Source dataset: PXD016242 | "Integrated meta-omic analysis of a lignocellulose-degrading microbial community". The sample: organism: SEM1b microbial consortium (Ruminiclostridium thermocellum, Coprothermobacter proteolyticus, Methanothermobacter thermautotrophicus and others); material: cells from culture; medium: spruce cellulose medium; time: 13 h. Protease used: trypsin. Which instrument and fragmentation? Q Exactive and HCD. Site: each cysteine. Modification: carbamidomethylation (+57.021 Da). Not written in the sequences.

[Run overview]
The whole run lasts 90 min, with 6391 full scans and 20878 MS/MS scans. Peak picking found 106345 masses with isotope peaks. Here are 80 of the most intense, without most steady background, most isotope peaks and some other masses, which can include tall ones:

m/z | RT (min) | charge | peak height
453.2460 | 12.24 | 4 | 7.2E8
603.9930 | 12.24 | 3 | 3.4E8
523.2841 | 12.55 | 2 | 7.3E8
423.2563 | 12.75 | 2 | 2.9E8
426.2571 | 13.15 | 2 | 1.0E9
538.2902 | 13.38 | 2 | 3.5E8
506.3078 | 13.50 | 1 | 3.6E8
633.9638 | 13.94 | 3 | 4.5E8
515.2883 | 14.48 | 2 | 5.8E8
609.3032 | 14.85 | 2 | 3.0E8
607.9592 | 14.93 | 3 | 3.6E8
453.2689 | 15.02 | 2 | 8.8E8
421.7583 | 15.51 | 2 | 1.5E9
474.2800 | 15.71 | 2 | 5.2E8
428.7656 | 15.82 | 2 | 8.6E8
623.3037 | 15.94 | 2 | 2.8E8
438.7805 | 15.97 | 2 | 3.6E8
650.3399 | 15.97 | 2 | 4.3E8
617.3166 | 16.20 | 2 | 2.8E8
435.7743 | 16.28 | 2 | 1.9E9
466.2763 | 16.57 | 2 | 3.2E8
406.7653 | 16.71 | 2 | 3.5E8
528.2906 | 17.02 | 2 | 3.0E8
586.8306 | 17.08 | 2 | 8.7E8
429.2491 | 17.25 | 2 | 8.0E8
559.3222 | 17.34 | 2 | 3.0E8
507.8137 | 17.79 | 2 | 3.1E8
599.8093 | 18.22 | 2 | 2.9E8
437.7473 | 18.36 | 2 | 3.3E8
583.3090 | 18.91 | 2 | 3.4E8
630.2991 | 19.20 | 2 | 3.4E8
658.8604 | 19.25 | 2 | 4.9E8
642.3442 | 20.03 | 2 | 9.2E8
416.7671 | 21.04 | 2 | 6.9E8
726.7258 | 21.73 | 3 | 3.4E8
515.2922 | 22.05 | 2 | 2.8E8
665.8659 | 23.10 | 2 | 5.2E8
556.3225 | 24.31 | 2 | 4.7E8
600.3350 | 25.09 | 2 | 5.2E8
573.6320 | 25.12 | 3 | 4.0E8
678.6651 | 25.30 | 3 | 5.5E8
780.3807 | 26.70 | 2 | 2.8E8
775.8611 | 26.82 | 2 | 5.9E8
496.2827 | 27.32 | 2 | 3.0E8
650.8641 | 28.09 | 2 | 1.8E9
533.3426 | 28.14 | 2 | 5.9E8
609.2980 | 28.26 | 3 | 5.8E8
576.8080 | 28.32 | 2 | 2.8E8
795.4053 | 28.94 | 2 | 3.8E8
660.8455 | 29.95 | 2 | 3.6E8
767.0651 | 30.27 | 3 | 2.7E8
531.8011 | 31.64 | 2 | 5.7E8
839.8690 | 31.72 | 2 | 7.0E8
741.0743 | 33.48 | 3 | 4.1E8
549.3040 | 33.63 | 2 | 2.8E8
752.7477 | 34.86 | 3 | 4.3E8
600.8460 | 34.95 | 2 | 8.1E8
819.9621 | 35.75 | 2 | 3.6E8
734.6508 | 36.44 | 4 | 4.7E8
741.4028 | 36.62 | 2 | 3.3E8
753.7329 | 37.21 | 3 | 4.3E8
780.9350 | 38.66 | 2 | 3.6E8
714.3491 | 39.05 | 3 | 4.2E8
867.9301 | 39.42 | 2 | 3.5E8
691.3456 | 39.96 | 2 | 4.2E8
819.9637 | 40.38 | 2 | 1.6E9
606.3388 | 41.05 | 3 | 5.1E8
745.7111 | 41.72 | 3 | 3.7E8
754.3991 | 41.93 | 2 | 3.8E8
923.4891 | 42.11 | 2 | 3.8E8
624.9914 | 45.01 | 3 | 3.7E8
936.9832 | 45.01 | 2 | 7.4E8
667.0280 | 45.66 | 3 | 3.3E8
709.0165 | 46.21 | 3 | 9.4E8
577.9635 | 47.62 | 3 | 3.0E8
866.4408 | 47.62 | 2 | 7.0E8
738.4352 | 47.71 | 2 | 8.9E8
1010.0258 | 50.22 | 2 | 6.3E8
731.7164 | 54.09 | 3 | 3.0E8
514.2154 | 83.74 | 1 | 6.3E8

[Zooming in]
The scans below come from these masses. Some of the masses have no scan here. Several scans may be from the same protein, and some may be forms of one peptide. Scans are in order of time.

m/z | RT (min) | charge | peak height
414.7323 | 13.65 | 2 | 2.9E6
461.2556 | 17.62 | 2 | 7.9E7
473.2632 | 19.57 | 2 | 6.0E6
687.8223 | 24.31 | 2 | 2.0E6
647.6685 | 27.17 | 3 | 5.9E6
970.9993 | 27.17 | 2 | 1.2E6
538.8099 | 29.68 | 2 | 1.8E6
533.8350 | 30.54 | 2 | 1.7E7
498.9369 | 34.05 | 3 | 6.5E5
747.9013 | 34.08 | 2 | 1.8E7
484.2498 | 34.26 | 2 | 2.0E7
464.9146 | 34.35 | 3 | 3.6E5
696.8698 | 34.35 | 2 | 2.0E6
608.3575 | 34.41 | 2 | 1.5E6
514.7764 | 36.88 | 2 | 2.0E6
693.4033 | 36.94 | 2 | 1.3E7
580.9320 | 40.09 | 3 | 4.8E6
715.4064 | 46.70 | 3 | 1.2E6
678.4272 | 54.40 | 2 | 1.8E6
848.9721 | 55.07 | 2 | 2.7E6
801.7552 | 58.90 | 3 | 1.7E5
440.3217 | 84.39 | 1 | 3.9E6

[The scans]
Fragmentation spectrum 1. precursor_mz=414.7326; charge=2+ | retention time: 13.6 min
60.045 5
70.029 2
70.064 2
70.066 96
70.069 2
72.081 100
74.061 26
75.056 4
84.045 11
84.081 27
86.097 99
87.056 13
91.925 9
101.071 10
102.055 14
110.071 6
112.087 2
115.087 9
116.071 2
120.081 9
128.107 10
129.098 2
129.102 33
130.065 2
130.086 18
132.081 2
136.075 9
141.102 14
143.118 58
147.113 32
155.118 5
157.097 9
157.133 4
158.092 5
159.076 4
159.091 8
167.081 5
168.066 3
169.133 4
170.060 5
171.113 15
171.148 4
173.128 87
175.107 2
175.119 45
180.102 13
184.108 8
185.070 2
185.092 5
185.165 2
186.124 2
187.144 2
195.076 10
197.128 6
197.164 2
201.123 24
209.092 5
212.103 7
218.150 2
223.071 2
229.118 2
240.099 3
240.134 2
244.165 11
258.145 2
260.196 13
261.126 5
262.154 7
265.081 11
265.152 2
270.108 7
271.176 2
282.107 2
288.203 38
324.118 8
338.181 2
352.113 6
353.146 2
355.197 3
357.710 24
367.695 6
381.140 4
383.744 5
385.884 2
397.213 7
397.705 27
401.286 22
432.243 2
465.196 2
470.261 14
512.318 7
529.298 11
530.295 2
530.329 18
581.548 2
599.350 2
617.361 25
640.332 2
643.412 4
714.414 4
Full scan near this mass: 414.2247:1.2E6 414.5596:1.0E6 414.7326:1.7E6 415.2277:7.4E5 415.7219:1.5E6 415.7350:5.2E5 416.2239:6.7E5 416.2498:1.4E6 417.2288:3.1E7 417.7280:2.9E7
Annotation: no ion series assigned
Peptide call: unidentified

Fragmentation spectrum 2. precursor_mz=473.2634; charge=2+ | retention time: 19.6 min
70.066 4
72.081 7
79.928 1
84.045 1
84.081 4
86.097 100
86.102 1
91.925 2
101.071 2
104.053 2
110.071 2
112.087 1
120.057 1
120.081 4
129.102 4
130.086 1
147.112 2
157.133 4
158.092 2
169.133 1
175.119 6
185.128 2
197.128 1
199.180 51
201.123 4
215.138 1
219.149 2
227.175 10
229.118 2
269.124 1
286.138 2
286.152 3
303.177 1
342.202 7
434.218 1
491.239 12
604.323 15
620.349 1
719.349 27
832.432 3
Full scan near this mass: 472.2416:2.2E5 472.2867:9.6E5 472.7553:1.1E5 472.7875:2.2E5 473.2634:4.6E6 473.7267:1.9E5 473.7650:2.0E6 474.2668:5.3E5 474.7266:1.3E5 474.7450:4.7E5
Annotation: 175.119 -> y1 +R; 303.177 -> y2 +Q; 434.218 -> y3 +M; 491.239 -> y4 +G; 604.323 -> y5 +I; 719.349 -> y6 +D; 832.432 -> y7 +I; 227.175 -> b2 +LI; 342.202 -> b3 +D; 158.092 -> y1-NH3; 286.152 -> y2-NH3; 199.180 -> a2; 201.123 -> int ID-CO; 229.118 -> int ID; 286.138 -> int DIG; 84.045 -> imm(Q-NH3); 86.097 -> imm(L/I); 101.071 -> imm(Q); 104.053 -> imm(M); 112.087 -> imm(R-NH3)
Peptide call: LIDIGMQR
Est. probability: 99%
Source protein: Putative Zn-dependent protease (tldD, L7VQ05, Thermoclostridium stercorarium)

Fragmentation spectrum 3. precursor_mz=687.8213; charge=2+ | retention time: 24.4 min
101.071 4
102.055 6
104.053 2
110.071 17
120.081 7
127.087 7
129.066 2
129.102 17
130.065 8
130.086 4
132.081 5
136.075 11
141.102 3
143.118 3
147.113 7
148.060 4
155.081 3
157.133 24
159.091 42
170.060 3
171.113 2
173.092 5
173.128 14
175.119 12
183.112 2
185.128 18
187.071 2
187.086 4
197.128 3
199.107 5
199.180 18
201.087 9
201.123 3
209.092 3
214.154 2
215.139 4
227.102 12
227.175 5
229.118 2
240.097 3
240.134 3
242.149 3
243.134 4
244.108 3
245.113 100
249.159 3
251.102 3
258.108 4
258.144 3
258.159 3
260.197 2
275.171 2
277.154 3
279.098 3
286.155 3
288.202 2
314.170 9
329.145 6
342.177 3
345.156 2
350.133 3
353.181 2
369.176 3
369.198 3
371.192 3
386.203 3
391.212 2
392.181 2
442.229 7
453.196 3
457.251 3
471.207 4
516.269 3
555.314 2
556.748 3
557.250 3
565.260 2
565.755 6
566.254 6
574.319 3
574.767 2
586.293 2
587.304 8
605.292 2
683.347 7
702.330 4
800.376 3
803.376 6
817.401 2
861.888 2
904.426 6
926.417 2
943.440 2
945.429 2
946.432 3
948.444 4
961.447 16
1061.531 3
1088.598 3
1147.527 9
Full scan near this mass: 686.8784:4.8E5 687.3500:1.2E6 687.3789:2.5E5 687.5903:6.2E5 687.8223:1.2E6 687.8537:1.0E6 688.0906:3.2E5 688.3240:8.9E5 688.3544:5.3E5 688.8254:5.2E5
Annotation: 148.060 -> y1 +E; 245.113 -> y2 +P; 471.207 -> y4 +PE; 185.128 -> b2 +IA; 314.170 -> b3 +E; 442.229 -> b4 +Q; 555.314 -> b5 +L; 227.102 -> y2-H2O; 453.196 -> y4-H2O; 157.133 -> a2; 329.145 -> int AEQ; 350.133 -> int YGE; 353.181 -> int EQL-H2O; 371.192 -> int EQL; 101.071 -> imm(Q); 102.055 -> imm(E); 136.075 -> imm(Y)
Peptide call: IAEQLYGEPEPE
Est. probability: 90%
Source protein: Putative arsenical pump-driving ATPase (MTH_1511, O27555, Methanothermobacter thermautotrophicus)

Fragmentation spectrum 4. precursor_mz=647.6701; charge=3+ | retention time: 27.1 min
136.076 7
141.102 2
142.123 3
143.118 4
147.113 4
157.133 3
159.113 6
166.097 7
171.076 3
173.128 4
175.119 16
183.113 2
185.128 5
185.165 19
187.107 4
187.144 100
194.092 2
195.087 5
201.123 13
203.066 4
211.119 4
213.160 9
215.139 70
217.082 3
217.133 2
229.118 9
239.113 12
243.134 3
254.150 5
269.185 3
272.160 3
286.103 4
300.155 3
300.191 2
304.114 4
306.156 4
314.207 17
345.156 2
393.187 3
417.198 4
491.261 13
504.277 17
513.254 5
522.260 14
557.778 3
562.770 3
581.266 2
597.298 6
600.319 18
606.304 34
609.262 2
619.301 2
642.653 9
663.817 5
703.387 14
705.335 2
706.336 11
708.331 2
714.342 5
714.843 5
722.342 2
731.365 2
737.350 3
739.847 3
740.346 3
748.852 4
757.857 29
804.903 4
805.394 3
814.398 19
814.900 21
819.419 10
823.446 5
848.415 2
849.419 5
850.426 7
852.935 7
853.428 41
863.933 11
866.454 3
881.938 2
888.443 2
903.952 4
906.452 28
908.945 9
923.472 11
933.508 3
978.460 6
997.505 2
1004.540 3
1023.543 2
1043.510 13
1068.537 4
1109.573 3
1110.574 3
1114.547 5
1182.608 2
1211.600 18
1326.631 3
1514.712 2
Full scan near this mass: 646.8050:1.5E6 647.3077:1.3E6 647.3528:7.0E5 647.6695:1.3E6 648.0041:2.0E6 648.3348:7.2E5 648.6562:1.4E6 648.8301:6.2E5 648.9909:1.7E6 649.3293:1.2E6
Annotation: 175.119 -> y1 +R; 504.277 -> y4 +SLE; 619.301 -> y5 +D; 706.336 -> y6 +S; 819.419 -> y7 +L; 906.452 -> y8 +S; 1043.510 -> y9 +H; 522.260 -> y9^2+; 1114.547 -> y10 +A; 557.778 -> y10^2+; 1211.600 -> y11 +P; 606.304 -> y11^2+; 1326.631 -> y12 +D; 663.817 -> y12^2+; 714.342 -> y13^2+ +T; 1514.712 -> y14 +S; 757.857 -> y14^2+; 814.398 -> y15^2+ +I; 863.933 -> y16^2+ +V; 215.139 -> b2 +TL; 314.207 -> b3 +V; 345.156 -> y6-NH3^2+; 888.443 -> y8-H2O; 513.254 -> y9-H2O^2+; 597.298 -> y11-H2O^2+; 705.335 -> y13-H2O^2+; 748.852 -> y14-H2O^2+; 805.394 -> y15-H2O^2+; 187.144 -> a2; 173.128 -> int IS-CO; 183.113 -> int IS-H2O; 185.165 -> int LV-CO; 201.123 -> int IS; 203.066 -> int SD; 213.160 -> int LV; 217.082 -> int TD; 243.134 -> int LE; 286.103 -> int STD-H2O; 300.191 -> int VIS; 304.114 -> int STD; 306.156 -> int PAH; 393.187 -> int PAHS; 417.198 -> int ISTD; 714.843 -> y13^2+ iso1; 814.900 -> y15^2+ iso1
Peptide call: TLVISTDPAHSLSDSLER
Est. probability: 99%
Source protein: Putative arsenical pump-driving ATPase (MTH_1511, O27555, Methanothermobacter thermautotrophicus)

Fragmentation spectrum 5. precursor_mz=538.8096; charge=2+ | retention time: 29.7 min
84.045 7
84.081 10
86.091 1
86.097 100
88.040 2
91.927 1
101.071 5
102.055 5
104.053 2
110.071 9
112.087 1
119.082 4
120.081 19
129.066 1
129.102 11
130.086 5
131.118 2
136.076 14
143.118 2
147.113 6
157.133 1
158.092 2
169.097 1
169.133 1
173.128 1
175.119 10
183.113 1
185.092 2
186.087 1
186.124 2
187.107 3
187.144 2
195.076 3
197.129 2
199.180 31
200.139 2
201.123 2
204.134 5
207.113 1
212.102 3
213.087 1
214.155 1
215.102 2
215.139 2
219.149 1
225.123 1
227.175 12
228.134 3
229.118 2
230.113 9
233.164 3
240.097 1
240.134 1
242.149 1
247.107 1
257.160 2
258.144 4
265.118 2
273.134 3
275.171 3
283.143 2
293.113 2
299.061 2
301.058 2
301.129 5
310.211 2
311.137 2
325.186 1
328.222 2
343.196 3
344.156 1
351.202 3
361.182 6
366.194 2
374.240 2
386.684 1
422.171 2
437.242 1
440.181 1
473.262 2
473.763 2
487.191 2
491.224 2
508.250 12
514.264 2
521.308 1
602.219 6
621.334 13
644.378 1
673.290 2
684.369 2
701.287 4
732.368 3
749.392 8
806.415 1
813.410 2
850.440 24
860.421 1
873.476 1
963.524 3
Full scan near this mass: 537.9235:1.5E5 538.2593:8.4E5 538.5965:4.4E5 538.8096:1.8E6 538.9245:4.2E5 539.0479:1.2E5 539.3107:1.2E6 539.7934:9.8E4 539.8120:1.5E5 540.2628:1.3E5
Annotation: 175.119 -> y1 +R; 361.182 -> y3 +GE; 508.250 -> y4 +F; 621.334 -> y5 +L; 749.392 -> y6 +Q; 850.440 -> y7 +T; 963.524 -> y8 +L; 227.175 -> b2 +LL; 328.222 -> b3 +T; 158.092 -> y1-NH3; 344.156 -> y3-NH3; 491.224 -> y4-NH3; 732.368 -> y6-NH3; 366.194 -> y6-H2O^2+; 473.262 -> y8-H2O^2+; 310.211 -> b3-H2O; 199.180 -> a2; 187.144 -> int LT-CO; 197.129 -> int LT-H2O; 212.102 -> int TQ-H2O; 214.155 -> int QL-CO; 215.139 -> int LT; 230.113 -> int TQ; 242.149 -> int QL; 325.186 -> int LTQ-H2O; 343.196 -> int LTQ; 84.045 -> imm(E-H2O); 86.097 -> imm(L/I); 101.071 -> imm(Q); 102.055 -> imm(E); 112.087 -> imm(R-NH3); 120.081 -> imm(F); 473.763 -> y8-H2O^2+ iso1
Peptide call: LLTQLFGER
Est. probability: 99%
Source protein: Pyruvate:ferredoxin oxidoreductase (Cthe_3120, A3DK36, Acetivibrio thermocellus)
Probable second peptide in the scan: HYADDVVEYFVQK, 3+, precursor 538.26. Ions: 147.113 -> y1; 275.171 -> y2; 301.129 -> b2; 374.240 -> y3; 487.191 -> b4; 521.308 -> y4; 602.219 -> b5; 684.369 -> y5; 701.287 -> b6; 813.410 -> y6

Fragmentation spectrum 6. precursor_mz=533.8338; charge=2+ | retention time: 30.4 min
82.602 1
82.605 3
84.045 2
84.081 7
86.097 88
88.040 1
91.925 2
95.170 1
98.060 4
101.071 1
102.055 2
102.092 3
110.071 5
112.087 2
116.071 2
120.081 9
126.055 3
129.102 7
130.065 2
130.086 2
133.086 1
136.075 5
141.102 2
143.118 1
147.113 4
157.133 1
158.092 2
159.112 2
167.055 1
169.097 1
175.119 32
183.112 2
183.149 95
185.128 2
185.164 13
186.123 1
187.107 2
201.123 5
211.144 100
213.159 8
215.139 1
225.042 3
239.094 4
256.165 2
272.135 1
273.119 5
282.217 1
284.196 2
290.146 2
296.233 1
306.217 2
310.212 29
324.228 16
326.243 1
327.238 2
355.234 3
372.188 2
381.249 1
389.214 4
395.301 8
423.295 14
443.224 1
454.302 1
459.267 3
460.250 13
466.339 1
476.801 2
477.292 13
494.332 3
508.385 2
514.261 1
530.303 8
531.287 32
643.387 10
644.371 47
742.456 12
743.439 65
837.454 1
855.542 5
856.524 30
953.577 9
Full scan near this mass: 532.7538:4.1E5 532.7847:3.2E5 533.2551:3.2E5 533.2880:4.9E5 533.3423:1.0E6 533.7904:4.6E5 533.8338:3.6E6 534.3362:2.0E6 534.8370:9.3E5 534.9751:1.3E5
Annotation: 147.113 -> y1 +K; 644.371 -> y6; 743.439 -> y7 +V; 856.524 -> y8 +L; 953.577 -> y9 +P; 477.292 -> y9^2+; 211.144 -> b2 +LP; 324.228 -> b3 +L; 423.295 -> b4 +V; 494.332 -> b5 +A; 129.102 -> y1-H2O; 130.086 -> y1-NH3; 306.217 -> b3-H2O; 183.149 -> a2; 296.233 -> a3; 395.301 -> a4; 466.339 -> a5; 157.133 -> int AL-CO; 185.128 -> int AL; 185.164 -> int LV-CO; 213.159 -> int LV; 284.196 -> int LVA; 310.212 -> int PLV; 381.249 -> int PLVA; 84.081 -> imm(K-NH3); 86.097 -> imm(L/I); 88.040 -> imm(D)
Peptide call: LPLVALDTPK
Est. probability: 90%
Source protein: Type III pantothenate kinase (coaX, I4BXV0, Acetomicrobium mobile)

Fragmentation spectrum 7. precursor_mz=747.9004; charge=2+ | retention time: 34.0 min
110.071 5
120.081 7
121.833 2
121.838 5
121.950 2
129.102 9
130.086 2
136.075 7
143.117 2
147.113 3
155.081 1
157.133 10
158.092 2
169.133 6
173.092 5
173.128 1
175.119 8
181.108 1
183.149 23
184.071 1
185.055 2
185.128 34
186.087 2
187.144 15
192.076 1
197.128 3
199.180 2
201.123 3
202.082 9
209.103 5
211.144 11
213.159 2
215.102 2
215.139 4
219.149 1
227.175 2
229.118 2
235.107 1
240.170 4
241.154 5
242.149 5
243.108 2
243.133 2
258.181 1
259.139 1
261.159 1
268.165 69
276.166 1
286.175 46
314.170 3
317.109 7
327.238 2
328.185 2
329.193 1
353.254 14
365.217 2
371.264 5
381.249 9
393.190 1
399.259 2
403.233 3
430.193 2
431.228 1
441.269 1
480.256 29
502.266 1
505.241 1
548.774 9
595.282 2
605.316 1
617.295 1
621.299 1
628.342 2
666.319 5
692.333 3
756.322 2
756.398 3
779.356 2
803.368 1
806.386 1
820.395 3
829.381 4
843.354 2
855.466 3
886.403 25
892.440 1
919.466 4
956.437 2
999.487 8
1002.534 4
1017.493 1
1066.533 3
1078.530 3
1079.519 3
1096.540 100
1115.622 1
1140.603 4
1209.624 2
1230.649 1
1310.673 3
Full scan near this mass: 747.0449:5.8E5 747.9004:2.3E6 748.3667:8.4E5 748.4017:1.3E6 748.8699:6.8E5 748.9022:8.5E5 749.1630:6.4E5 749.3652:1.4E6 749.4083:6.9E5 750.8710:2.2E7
Annotation: 175.119 -> y1 +R; 276.166 -> y2 +T; 480.256 -> y4 +GF; 595.282 -> y5 +D; 666.319 -> y6 +A; 829.381 -> y7 +Y; 886.403 -> y8 +G; 999.487 -> y9 +I; 1096.540 -> y10 +P; 548.774 -> y10^2+; 1209.624 -> y11 +I; 605.316 -> y11^2+; 1310.673 -> y12 +T; 185.128 -> b2 +IA; 286.175 -> b3 +T; 399.259 -> b4 +I; 158.092 -> y1-NH3; 259.139 -> y2-NH3; 1078.530 -> y10-H2O; 1079.519 -> y10-NH3; 268.165 -> b3-H2O; 381.249 -> b4-H2O; 157.133 -> a2; 258.181 -> a3; 371.264 -> a4; 155.081 -> int AT-H2O; 173.092 -> int AT; 183.149 -> int IP-CO; 187.144 -> int TI-CO; 197.128 -> int TI-H2O; 211.144 -> int IP; 215.139 -> int TI; 235.107 -> int YA; 431.228 -> int PIGY; 502.266 -> int PIGYA; 617.295 -> int PIGYAD; 120.081 -> imm(F); 136.075 -> imm(Y)
Peptide call: IATIPIGYADGFTR
Est. probability: 99%
Source protein: Alanine racemase (SAMN05660923_01007, A0A1H2V3N4, Tepidimicrobium xylanilyticum)

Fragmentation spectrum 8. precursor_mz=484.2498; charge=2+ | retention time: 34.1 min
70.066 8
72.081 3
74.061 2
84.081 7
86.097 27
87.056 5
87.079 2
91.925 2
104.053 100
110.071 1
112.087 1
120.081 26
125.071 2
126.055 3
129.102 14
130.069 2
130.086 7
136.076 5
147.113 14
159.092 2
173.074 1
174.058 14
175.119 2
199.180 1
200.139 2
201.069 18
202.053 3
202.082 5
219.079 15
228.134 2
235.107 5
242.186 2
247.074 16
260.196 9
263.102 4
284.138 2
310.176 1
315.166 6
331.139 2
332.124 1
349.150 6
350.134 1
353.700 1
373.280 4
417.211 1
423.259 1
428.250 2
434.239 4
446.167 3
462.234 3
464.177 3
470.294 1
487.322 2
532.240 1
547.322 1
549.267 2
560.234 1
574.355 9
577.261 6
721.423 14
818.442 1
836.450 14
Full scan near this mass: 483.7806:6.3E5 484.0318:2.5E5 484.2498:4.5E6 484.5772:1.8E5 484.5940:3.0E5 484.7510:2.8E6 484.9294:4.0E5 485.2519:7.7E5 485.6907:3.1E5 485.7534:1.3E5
Annotation: no ion series assigned
Peptide call: no reliable match

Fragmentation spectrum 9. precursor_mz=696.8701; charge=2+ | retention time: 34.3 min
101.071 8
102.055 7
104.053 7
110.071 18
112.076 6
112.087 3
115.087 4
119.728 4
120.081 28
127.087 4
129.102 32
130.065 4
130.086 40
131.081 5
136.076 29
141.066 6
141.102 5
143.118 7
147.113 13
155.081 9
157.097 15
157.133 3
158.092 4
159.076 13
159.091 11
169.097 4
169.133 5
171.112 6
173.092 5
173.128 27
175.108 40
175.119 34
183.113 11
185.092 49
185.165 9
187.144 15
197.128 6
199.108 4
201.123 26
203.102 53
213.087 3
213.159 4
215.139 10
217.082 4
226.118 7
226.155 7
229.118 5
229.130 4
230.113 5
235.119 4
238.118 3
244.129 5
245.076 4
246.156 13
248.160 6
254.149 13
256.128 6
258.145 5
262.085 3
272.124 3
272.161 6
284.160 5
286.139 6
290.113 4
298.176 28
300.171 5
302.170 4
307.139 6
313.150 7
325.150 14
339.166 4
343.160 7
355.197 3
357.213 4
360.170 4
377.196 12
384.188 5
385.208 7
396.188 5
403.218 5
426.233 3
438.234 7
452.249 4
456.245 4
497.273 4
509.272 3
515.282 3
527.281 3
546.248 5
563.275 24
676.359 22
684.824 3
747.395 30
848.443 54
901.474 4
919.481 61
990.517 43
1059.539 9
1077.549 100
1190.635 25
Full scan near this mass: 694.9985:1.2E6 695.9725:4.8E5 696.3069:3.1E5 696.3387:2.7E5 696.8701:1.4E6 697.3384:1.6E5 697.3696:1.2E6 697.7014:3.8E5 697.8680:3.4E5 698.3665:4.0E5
Annotation: 175.119 -> y1 +R; 246.156 -> y2 +A; 377.196 -> y3 +M; 563.275 -> y4 +W; 676.359 -> y5 +L; 747.395 -> y6 +A; 848.443 -> y7 +T; 919.481 -> y8 +A; 990.517 -> y9 +A; 1077.549 -> y10 +S; 1190.635 -> y11 +I; 203.102 -> b2 +TT; 403.218 -> b4 +IS; 158.092 -> y1-NH3; 229.130 -> y2-NH3; 360.170 -> y3-NH3; 546.248 -> y4-NH3; 901.474 -> y8-H2O; 1059.539 -> y10-H2O; 185.092 -> b2-H2O; 298.176 -> b3-H2O; 385.208 -> b4-H2O; 456.245 -> b5-H2O; 527.281 -> b6-H2O; 175.108 -> a2; 131.081 -> int SA-CO; 141.066 -> int SA-H2O; 155.081 -> int AT-H2O; 159.076 -> int SA; 173.092 -> int AT; 173.128 -> int IS-CO; 183.113 -> int IS-H2O; 187.144 -> int TI-CO; 197.128 -> int TI-H2O; 201.123 -> int IS; 215.139 -> int TI; 226.118 -> int AAT-H2O; 230.113 -> int SAA; 244.129 -> int AAT; 254.149 -> int ISA-H2O; 272.161 -> int ISA; 284.160 -> int TIS-H2O; 300.171 -> int LW; 302.170 -> int TIS; 357.213 -> int ATAL; 104.053 -> imm(M); 112.087 -> imm(R-NH3); 159.091 -> imm(W)
Peptide call: TTISAATALWMAR
Est. probability: 99%
Source protein: Putative arsenical pump-driving ATPase (MTH_1511, O27555, Methanothermobacter thermautotrophicus)

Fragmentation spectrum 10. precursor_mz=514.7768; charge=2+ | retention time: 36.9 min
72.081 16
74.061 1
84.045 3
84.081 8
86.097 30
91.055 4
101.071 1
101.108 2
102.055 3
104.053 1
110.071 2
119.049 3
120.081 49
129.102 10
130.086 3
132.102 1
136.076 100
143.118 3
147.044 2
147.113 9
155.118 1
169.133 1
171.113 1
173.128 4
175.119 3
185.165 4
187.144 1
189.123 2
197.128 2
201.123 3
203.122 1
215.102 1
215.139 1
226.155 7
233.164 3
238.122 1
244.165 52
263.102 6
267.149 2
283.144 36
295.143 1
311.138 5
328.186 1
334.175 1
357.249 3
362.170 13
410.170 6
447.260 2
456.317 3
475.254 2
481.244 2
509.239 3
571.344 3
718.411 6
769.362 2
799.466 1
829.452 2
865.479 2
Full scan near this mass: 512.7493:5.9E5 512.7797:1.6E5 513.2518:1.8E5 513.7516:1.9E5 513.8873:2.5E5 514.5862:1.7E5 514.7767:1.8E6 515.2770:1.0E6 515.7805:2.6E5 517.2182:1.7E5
Annotation: 147.113 -> y1 +K; 244.165 -> y2 +P; 357.249 -> y3 +I; 456.317 -> y4 +V; 571.344 -> y5 +D; 718.411 -> y6 +F; 865.479 -> y7 +F; 311.138 -> b2 +YF; 129.102 -> y1-H2O; 130.086 -> y1-NH3; 226.155 -> y2-H2O; 283.144 -> a2; 215.102 -> int DV; 263.102 -> int FD; 267.149 -> int FF-CO; 295.143 -> int FF; 328.186 -> int DVI; 362.170 -> int FDV; 410.170 -> int FFD; 475.254 -> int FDVI; 509.239 -> int FFDV; 72.081 -> imm(V); 84.081 -> imm(K-NH3); 86.097 -> imm(L/I); 101.108 -> imm(K); 120.081 -> imm(F); 136.076 -> imm(Y)
Peptide call: YFFDVIPK
Est. probability: 50%
Not ruled out: YFFDVLPK (50%)
These differ only by I and L, which have the same mass.
Source protein: Pyruvate:ferredoxin oxidoreductase (Cthe_3120, A3DK36, Acetivibrio thermocellus)

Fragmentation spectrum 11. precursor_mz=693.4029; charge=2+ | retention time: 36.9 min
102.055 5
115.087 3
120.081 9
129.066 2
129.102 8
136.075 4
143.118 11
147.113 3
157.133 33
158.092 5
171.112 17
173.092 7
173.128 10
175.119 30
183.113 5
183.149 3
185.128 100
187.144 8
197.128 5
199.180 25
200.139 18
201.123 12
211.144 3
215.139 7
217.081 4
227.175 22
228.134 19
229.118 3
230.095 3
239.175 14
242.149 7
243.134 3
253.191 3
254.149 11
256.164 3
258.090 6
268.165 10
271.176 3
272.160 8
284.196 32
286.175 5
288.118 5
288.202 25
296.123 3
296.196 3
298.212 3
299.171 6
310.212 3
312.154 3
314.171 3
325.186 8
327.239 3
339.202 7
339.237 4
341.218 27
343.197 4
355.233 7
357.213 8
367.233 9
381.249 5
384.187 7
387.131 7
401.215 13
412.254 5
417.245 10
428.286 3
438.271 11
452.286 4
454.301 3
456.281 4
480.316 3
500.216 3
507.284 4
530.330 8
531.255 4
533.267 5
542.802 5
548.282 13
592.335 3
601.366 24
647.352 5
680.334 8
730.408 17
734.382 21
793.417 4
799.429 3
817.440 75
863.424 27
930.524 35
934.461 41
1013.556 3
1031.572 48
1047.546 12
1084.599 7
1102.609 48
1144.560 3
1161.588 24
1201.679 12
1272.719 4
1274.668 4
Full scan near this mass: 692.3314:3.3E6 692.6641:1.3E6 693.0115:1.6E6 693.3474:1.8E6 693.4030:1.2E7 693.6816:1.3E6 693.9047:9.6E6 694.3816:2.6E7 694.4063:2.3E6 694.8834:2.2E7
Annotation: 175.119 -> y1 +R; 288.202 -> y2 +L; 417.245 -> y3 +E; 530.330 -> y4 +L; 601.366 -> y5 +A; 730.408 -> y6 +E; 817.440 -> y7 +S; 930.524 -> y8 +L; 1031.572 -> y9 +T; 1102.609 -> y10 +A; 1201.679 -> y11 +V; 1272.719 -> y12 +A; 185.128 -> b2 +LA; 284.196 -> b3 +V; 355.233 -> b4 +A; 456.281 -> b5 +T; 158.092 -> y1-NH3; 271.176 -> y2-NH3; 799.429 -> y7-H2O; 1013.556 -> y9-H2O; 507.284 -> y9-H2O^2+; 1084.599 -> y10-H2O; 542.802 -> y10-H2O^2+; 592.335 -> y11-H2O^2+; 438.271 -> b5-H2O; 157.133 -> a2; 327.239 -> a4; 428.286 -> a5; 143.118 -> int AV-CO; 171.112 -> int AV; 173.092 -> int AT; 173.128 -> int LS-CO; 183.113 -> int LS-H2O; 187.144 -> int TL-CO; 197.128 -> int TL-H2O; 201.123 -> int LS; 215.139 -> int TL; 217.081 -> int SE; 242.149 -> int AVA; 243.134 -> int LE; 254.149 -> int VAT-H2O; 268.165 -> int ATL-H2O; 272.160 -> int VAT; 286.175 -> int ATL; 288.118 -> int SEA; 314.171 -> int EAL; 343.197 -> int AVAT; 102.055 -> imm(E)
Peptide call: LAVATLSEALELR
Est. probability: 99%
Source protein: Alanine racemase (SAMN05660923_01007, A0A1H2V3N4, Tepidimicrobium xylanilyticum)

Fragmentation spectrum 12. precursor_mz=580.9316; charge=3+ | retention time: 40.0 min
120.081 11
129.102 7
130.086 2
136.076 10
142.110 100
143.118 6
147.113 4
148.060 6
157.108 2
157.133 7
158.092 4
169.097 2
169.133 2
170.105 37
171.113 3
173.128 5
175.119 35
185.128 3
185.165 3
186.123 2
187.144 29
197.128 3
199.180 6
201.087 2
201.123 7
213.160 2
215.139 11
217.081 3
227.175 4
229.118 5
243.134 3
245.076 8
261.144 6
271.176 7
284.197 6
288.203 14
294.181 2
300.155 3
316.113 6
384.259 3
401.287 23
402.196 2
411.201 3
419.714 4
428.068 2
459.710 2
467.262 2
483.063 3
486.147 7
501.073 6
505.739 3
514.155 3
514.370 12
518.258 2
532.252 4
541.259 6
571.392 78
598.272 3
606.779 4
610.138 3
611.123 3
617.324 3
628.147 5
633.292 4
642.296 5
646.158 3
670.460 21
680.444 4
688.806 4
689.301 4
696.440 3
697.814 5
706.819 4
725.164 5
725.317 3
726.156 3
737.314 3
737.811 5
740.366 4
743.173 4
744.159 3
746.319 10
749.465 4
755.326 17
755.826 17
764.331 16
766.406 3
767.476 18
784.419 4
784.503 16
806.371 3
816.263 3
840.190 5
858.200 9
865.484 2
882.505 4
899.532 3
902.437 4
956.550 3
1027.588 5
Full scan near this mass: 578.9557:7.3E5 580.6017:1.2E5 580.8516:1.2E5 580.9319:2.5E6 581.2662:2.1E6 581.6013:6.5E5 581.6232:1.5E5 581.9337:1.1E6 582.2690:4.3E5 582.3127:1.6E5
Annotation: no ion series assigned
Peptide call: unidentified

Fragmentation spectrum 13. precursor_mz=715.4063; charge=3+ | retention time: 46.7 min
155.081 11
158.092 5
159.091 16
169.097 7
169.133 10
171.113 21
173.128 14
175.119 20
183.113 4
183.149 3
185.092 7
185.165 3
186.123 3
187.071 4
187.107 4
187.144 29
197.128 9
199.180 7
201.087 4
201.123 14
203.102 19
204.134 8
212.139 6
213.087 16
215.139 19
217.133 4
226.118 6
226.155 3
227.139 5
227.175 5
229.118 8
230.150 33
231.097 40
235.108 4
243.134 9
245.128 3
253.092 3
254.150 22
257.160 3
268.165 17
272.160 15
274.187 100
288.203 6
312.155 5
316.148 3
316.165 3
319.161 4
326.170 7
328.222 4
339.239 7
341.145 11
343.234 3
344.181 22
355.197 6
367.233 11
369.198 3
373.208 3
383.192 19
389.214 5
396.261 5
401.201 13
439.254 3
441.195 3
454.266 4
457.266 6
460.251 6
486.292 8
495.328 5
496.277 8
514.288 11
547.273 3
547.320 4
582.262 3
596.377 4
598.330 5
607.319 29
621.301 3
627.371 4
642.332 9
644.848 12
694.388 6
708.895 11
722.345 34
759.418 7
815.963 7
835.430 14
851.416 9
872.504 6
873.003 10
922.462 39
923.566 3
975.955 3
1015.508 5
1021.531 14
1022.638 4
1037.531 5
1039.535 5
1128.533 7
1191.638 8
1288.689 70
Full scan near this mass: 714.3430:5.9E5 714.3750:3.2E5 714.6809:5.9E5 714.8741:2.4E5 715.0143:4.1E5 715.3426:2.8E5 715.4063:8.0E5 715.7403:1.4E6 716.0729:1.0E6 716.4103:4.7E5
Annotation: 175.119 -> y1 +R; 274.187 -> y2 +V; 389.214 -> y3 +D; 460.251 -> y4 +A; 607.319 -> y5 +F; 722.345 -> y6 +D; 835.430 -> y7 +L; 922.462 -> y8 +S; 1021.531 -> y9 +V; 1191.638 -> y11 +GL; 1288.689 -> y12 +P; 644.848 -> y12^2+; 708.895 -> y13^2+ +K; 759.418 -> y14^2+ +T; 815.963 -> y15^2+ +I; 872.504 -> y16^2+ +L; 171.113 -> b2 +GI; 272.160 -> b3 +T; 401.201 -> b4 +E; 514.288 -> b5 +L; 627.371 -> b6 +I; 158.092 -> y1-NH3; 257.160 -> y2-NH3; 254.150 -> b3-H2O; 383.192 -> b4-H2O; 496.277 -> b5-H2O; 373.208 -> a4; 486.292 -> a5; 155.081 -> int PG; 169.097 -> int VS-H2O; 173.128 -> int SL-CO; 183.113 -> int SL-H2O; 187.071 -> int AD; 187.107 -> int VS; 187.144 -> int IT-CO; 197.128 -> int IT-H2O; 199.180 -> int LI-CO; 201.123 -> int SL; 203.102 -> int TE-CO; 212.139 -> int TK-H2O; 213.087 -> int TE-H2O; 215.139 -> int IT; 226.155 -> int KP; 227.175 -> int LI; 229.118 -> int LD; 230.150 -> int TK; 231.097 -> int TE; 243.134 -> int EL; 268.165 -> int PGL; 316.148 -> int SLD; 326.170 -> int ITE-H2O; 328.222 -> int LIT; 343.234 -> int ITK; 344.181 -> int ITE; 367.233 -> int PGLV; 396.261 -> int KPGL; 454.266 -> int PGLVS; 457.266 -> int ITEL; 873.003 -> y16^2+ iso1
Peptide call: GITELITKPGLVSLDFADVR
Est. probability: 99%
Source protein: Cell division protein FtsZ (ftsZ, O27712, Methanothermobacter thermautotrophicus)

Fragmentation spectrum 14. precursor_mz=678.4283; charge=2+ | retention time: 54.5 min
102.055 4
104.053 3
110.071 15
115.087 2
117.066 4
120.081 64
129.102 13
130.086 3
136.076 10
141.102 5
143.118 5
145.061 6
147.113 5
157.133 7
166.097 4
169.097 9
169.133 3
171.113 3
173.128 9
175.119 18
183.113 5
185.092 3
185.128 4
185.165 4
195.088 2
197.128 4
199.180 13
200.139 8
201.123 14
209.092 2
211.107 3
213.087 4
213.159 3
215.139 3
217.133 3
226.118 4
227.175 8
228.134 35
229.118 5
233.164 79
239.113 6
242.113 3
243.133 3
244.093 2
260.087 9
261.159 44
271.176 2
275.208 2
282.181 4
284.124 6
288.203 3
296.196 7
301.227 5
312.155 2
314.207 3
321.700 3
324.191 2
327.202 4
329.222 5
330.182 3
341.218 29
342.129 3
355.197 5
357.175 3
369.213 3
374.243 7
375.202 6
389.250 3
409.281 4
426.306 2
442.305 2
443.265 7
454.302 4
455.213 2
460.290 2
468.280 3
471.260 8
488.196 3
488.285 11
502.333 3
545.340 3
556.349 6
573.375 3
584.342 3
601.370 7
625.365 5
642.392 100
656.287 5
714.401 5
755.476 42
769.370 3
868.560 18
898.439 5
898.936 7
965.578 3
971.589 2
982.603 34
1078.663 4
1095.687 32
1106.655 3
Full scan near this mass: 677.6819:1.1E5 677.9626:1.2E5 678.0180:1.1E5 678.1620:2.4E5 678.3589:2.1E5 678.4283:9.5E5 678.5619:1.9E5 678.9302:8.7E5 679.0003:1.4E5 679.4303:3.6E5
Annotation: 175.119 -> y1 +R; 288.203 -> y2 +L; 545.340 -> y5 +SGI; 642.392 -> y6 +P; 321.700 -> y6^2+; 755.476 -> y7 +L; 868.560 -> y8 +L; 982.603 -> y9 +N; 1095.687 -> y10 +L; 261.159 -> b2 +FI; 374.243 -> b3 +L; 488.285 -> b4 +N; 601.370 -> b5 +L; 271.176 -> y2-NH3; 625.365 -> y6-NH3; 965.578 -> y9-NH3; 1078.663 -> y10-NH3; 471.260 -> b4-NH3; 584.342 -> b5-NH3; 233.164 -> a2; 460.290 -> a4; 573.375 -> a5; 117.066 -> int SG-CO; 143.118 -> int GI-CO; 145.061 -> int SG; 171.113 -> int GI; 185.092 -> int PS; 199.180 -> int IL-CO; 200.139 -> int LN-CO; 227.175 -> int IL; 228.134 -> int LN; 242.113 -> int PSG; 341.218 -> int ILN; 355.197 -> int LPSG; 454.302 -> int ILNL; 468.280 -> int PSGIL; 120.081 -> imm(F)
Peptide call: FILNLLPSGILR
Est. probability: 90%
Source protein: Adenylosuccinate synthetase (purA, L7VQU9, Thermoclostridium stercorarium)

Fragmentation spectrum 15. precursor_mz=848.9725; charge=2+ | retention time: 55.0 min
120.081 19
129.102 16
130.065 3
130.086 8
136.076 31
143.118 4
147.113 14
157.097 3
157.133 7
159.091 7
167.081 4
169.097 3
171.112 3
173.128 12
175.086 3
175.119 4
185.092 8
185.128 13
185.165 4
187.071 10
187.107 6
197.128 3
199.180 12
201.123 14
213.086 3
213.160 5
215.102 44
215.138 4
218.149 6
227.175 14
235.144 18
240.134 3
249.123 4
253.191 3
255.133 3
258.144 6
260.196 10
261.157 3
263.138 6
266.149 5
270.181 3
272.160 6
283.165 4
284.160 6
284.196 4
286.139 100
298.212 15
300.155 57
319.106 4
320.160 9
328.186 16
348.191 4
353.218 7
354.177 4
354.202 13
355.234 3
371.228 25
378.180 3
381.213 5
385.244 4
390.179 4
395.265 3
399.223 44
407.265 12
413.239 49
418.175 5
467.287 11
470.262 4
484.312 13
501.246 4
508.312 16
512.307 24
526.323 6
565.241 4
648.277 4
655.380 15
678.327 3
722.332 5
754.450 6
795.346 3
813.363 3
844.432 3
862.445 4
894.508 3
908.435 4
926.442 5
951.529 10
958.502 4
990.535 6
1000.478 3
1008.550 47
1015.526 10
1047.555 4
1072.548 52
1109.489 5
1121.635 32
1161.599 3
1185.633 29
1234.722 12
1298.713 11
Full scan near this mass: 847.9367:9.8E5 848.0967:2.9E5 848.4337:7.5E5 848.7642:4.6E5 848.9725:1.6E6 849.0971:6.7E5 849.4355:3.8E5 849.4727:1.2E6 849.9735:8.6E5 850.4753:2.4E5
Annotation: no ion series assigned
Peptide call: not identified

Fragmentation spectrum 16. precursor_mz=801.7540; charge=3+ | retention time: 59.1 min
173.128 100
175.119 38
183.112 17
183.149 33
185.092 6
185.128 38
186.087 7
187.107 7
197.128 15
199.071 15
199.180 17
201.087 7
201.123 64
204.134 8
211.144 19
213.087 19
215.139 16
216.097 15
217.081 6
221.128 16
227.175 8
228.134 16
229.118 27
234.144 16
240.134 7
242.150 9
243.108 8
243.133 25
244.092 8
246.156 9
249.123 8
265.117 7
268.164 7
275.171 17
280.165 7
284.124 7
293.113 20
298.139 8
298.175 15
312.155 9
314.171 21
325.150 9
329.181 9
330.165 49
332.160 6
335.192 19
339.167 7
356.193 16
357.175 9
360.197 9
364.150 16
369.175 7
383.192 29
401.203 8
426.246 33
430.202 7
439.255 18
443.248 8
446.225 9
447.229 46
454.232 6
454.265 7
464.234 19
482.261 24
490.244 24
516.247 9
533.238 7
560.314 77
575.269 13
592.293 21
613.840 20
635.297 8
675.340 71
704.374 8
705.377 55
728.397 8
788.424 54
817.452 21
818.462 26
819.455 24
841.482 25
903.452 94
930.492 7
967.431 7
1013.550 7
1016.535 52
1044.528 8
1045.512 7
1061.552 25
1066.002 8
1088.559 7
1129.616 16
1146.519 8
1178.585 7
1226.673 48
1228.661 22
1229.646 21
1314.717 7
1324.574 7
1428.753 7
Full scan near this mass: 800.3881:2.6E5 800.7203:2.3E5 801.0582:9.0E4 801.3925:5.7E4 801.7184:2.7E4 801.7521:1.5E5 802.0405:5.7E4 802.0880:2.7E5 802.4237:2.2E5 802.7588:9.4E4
Annotation: 175.119 -> y1 +R; 246.156 -> y2 +A; 360.197 -> y3 +N; 447.229 -> y4 +S; 560.314 -> y5 +I; 675.340 -> y6 +D; 788.424 -> y7 +L; 903.452 -> y8 +D; 1016.535 -> y9 +L; 1129.616 -> y10 +L; 1226.673 -> y11 +P; 613.840 -> y11^2+; 185.128 -> b2 +AL; 314.171 -> b3 +E; 401.203 -> b4 +S; 430.202 -> y4-NH3; 705.377 -> y13-H2O^2+; 383.192 -> b4-H2O; 482.261 -> b5-H2O; 280.165 -> int SPL-H2O; 298.175 -> int SPL; 312.155 -> int LES-H2O; 330.165 -> int LES; 364.150 -> int YEA; 439.255 -> int PLLD
Peptide call: ALESVYEALNSPLLDLDISNAR
Est. probability: 99%
Source protein: Cell division protein FtsZ (ftsZ, O27712, Methanothermobacter thermautotrophicus)

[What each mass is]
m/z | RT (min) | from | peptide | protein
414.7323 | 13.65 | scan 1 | no label | -
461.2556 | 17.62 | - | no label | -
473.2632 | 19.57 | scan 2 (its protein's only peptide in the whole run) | LIDIGMQR | tldD (rests on one peptide)
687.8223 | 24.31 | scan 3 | IAEQLYGEPEPE | MTH_1511
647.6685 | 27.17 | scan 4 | TLVISTDPAHSLSDSLER | MTH_1511
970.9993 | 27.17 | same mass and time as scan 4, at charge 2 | TLVISTDPAHSLSDSLER | MTH_1511
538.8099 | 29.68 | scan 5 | LLTQLFGER | Pyruvate:ferredoxin oxidoreductase (A3DK36)
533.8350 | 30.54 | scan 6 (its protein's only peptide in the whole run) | LPLVALDTPK | coaX (rests on one peptide)
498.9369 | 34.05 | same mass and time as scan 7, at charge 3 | IATIPIGYADGFTR | Alanine racemase (A0A1H2V3N4)
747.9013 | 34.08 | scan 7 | IATIPIGYADGFTR | Alanine racemase (A0A1H2V3N4)
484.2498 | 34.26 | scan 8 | no label | -
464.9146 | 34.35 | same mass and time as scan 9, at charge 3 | TTISAATALWMAR | MTH_1511
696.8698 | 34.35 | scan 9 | TTISAATALWMAR | MTH_1511
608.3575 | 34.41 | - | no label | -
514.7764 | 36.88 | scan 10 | YFFDVIPK (I or L uncertain) | Pyruvate:ferredoxin oxidoreductase (A3DK36)
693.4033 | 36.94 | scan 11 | LAVATLSEALELR | Alanine racemase (A0A1H2V3N4)
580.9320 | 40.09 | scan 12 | no label | -
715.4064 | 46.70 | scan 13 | GITELITKPGLVSLDFADVR | ftsZ
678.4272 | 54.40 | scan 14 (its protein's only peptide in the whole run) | FILNLLPSGILR | purA (rests on one peptide)
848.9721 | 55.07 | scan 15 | no label | -
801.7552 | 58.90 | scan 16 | ALESVYEALNSPLLDLDISNAR | ftsZ
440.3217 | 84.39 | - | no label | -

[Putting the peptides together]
- Scans 3, 4 and 9: 3 peptides of Putative arsenical pump-driving ATPase (MTH_1511, O27555, Methanothermobacter thermautotrophicus). These scans cover residues 28-40, 45-62 and 313-324 of its 324 residues.
- Scans 5 and 10: 2 peptides of Pyruvate:ferredoxin oxidoreductase (Cthe_3120, A3DK36, Acetivibrio thermocellus). These scans cover residues 314-321 and 826-834 of its 1178 residues.
- Scans 7 and 11: 2 peptides of Alanine racemase (SAMN05660923_01007, A0A1H2V3N4, Tepidimicrobium xylanilyticum). These scans cover residues 64-76 and 282-295 of its 391 residues.
- Scans 13 and 16: 2 peptides of Cell division protein FtsZ (ftsZ, O27712, Methanothermobacter thermautotrophicus). These scans cover residues 222-241 and 263-284 of its 381 residues.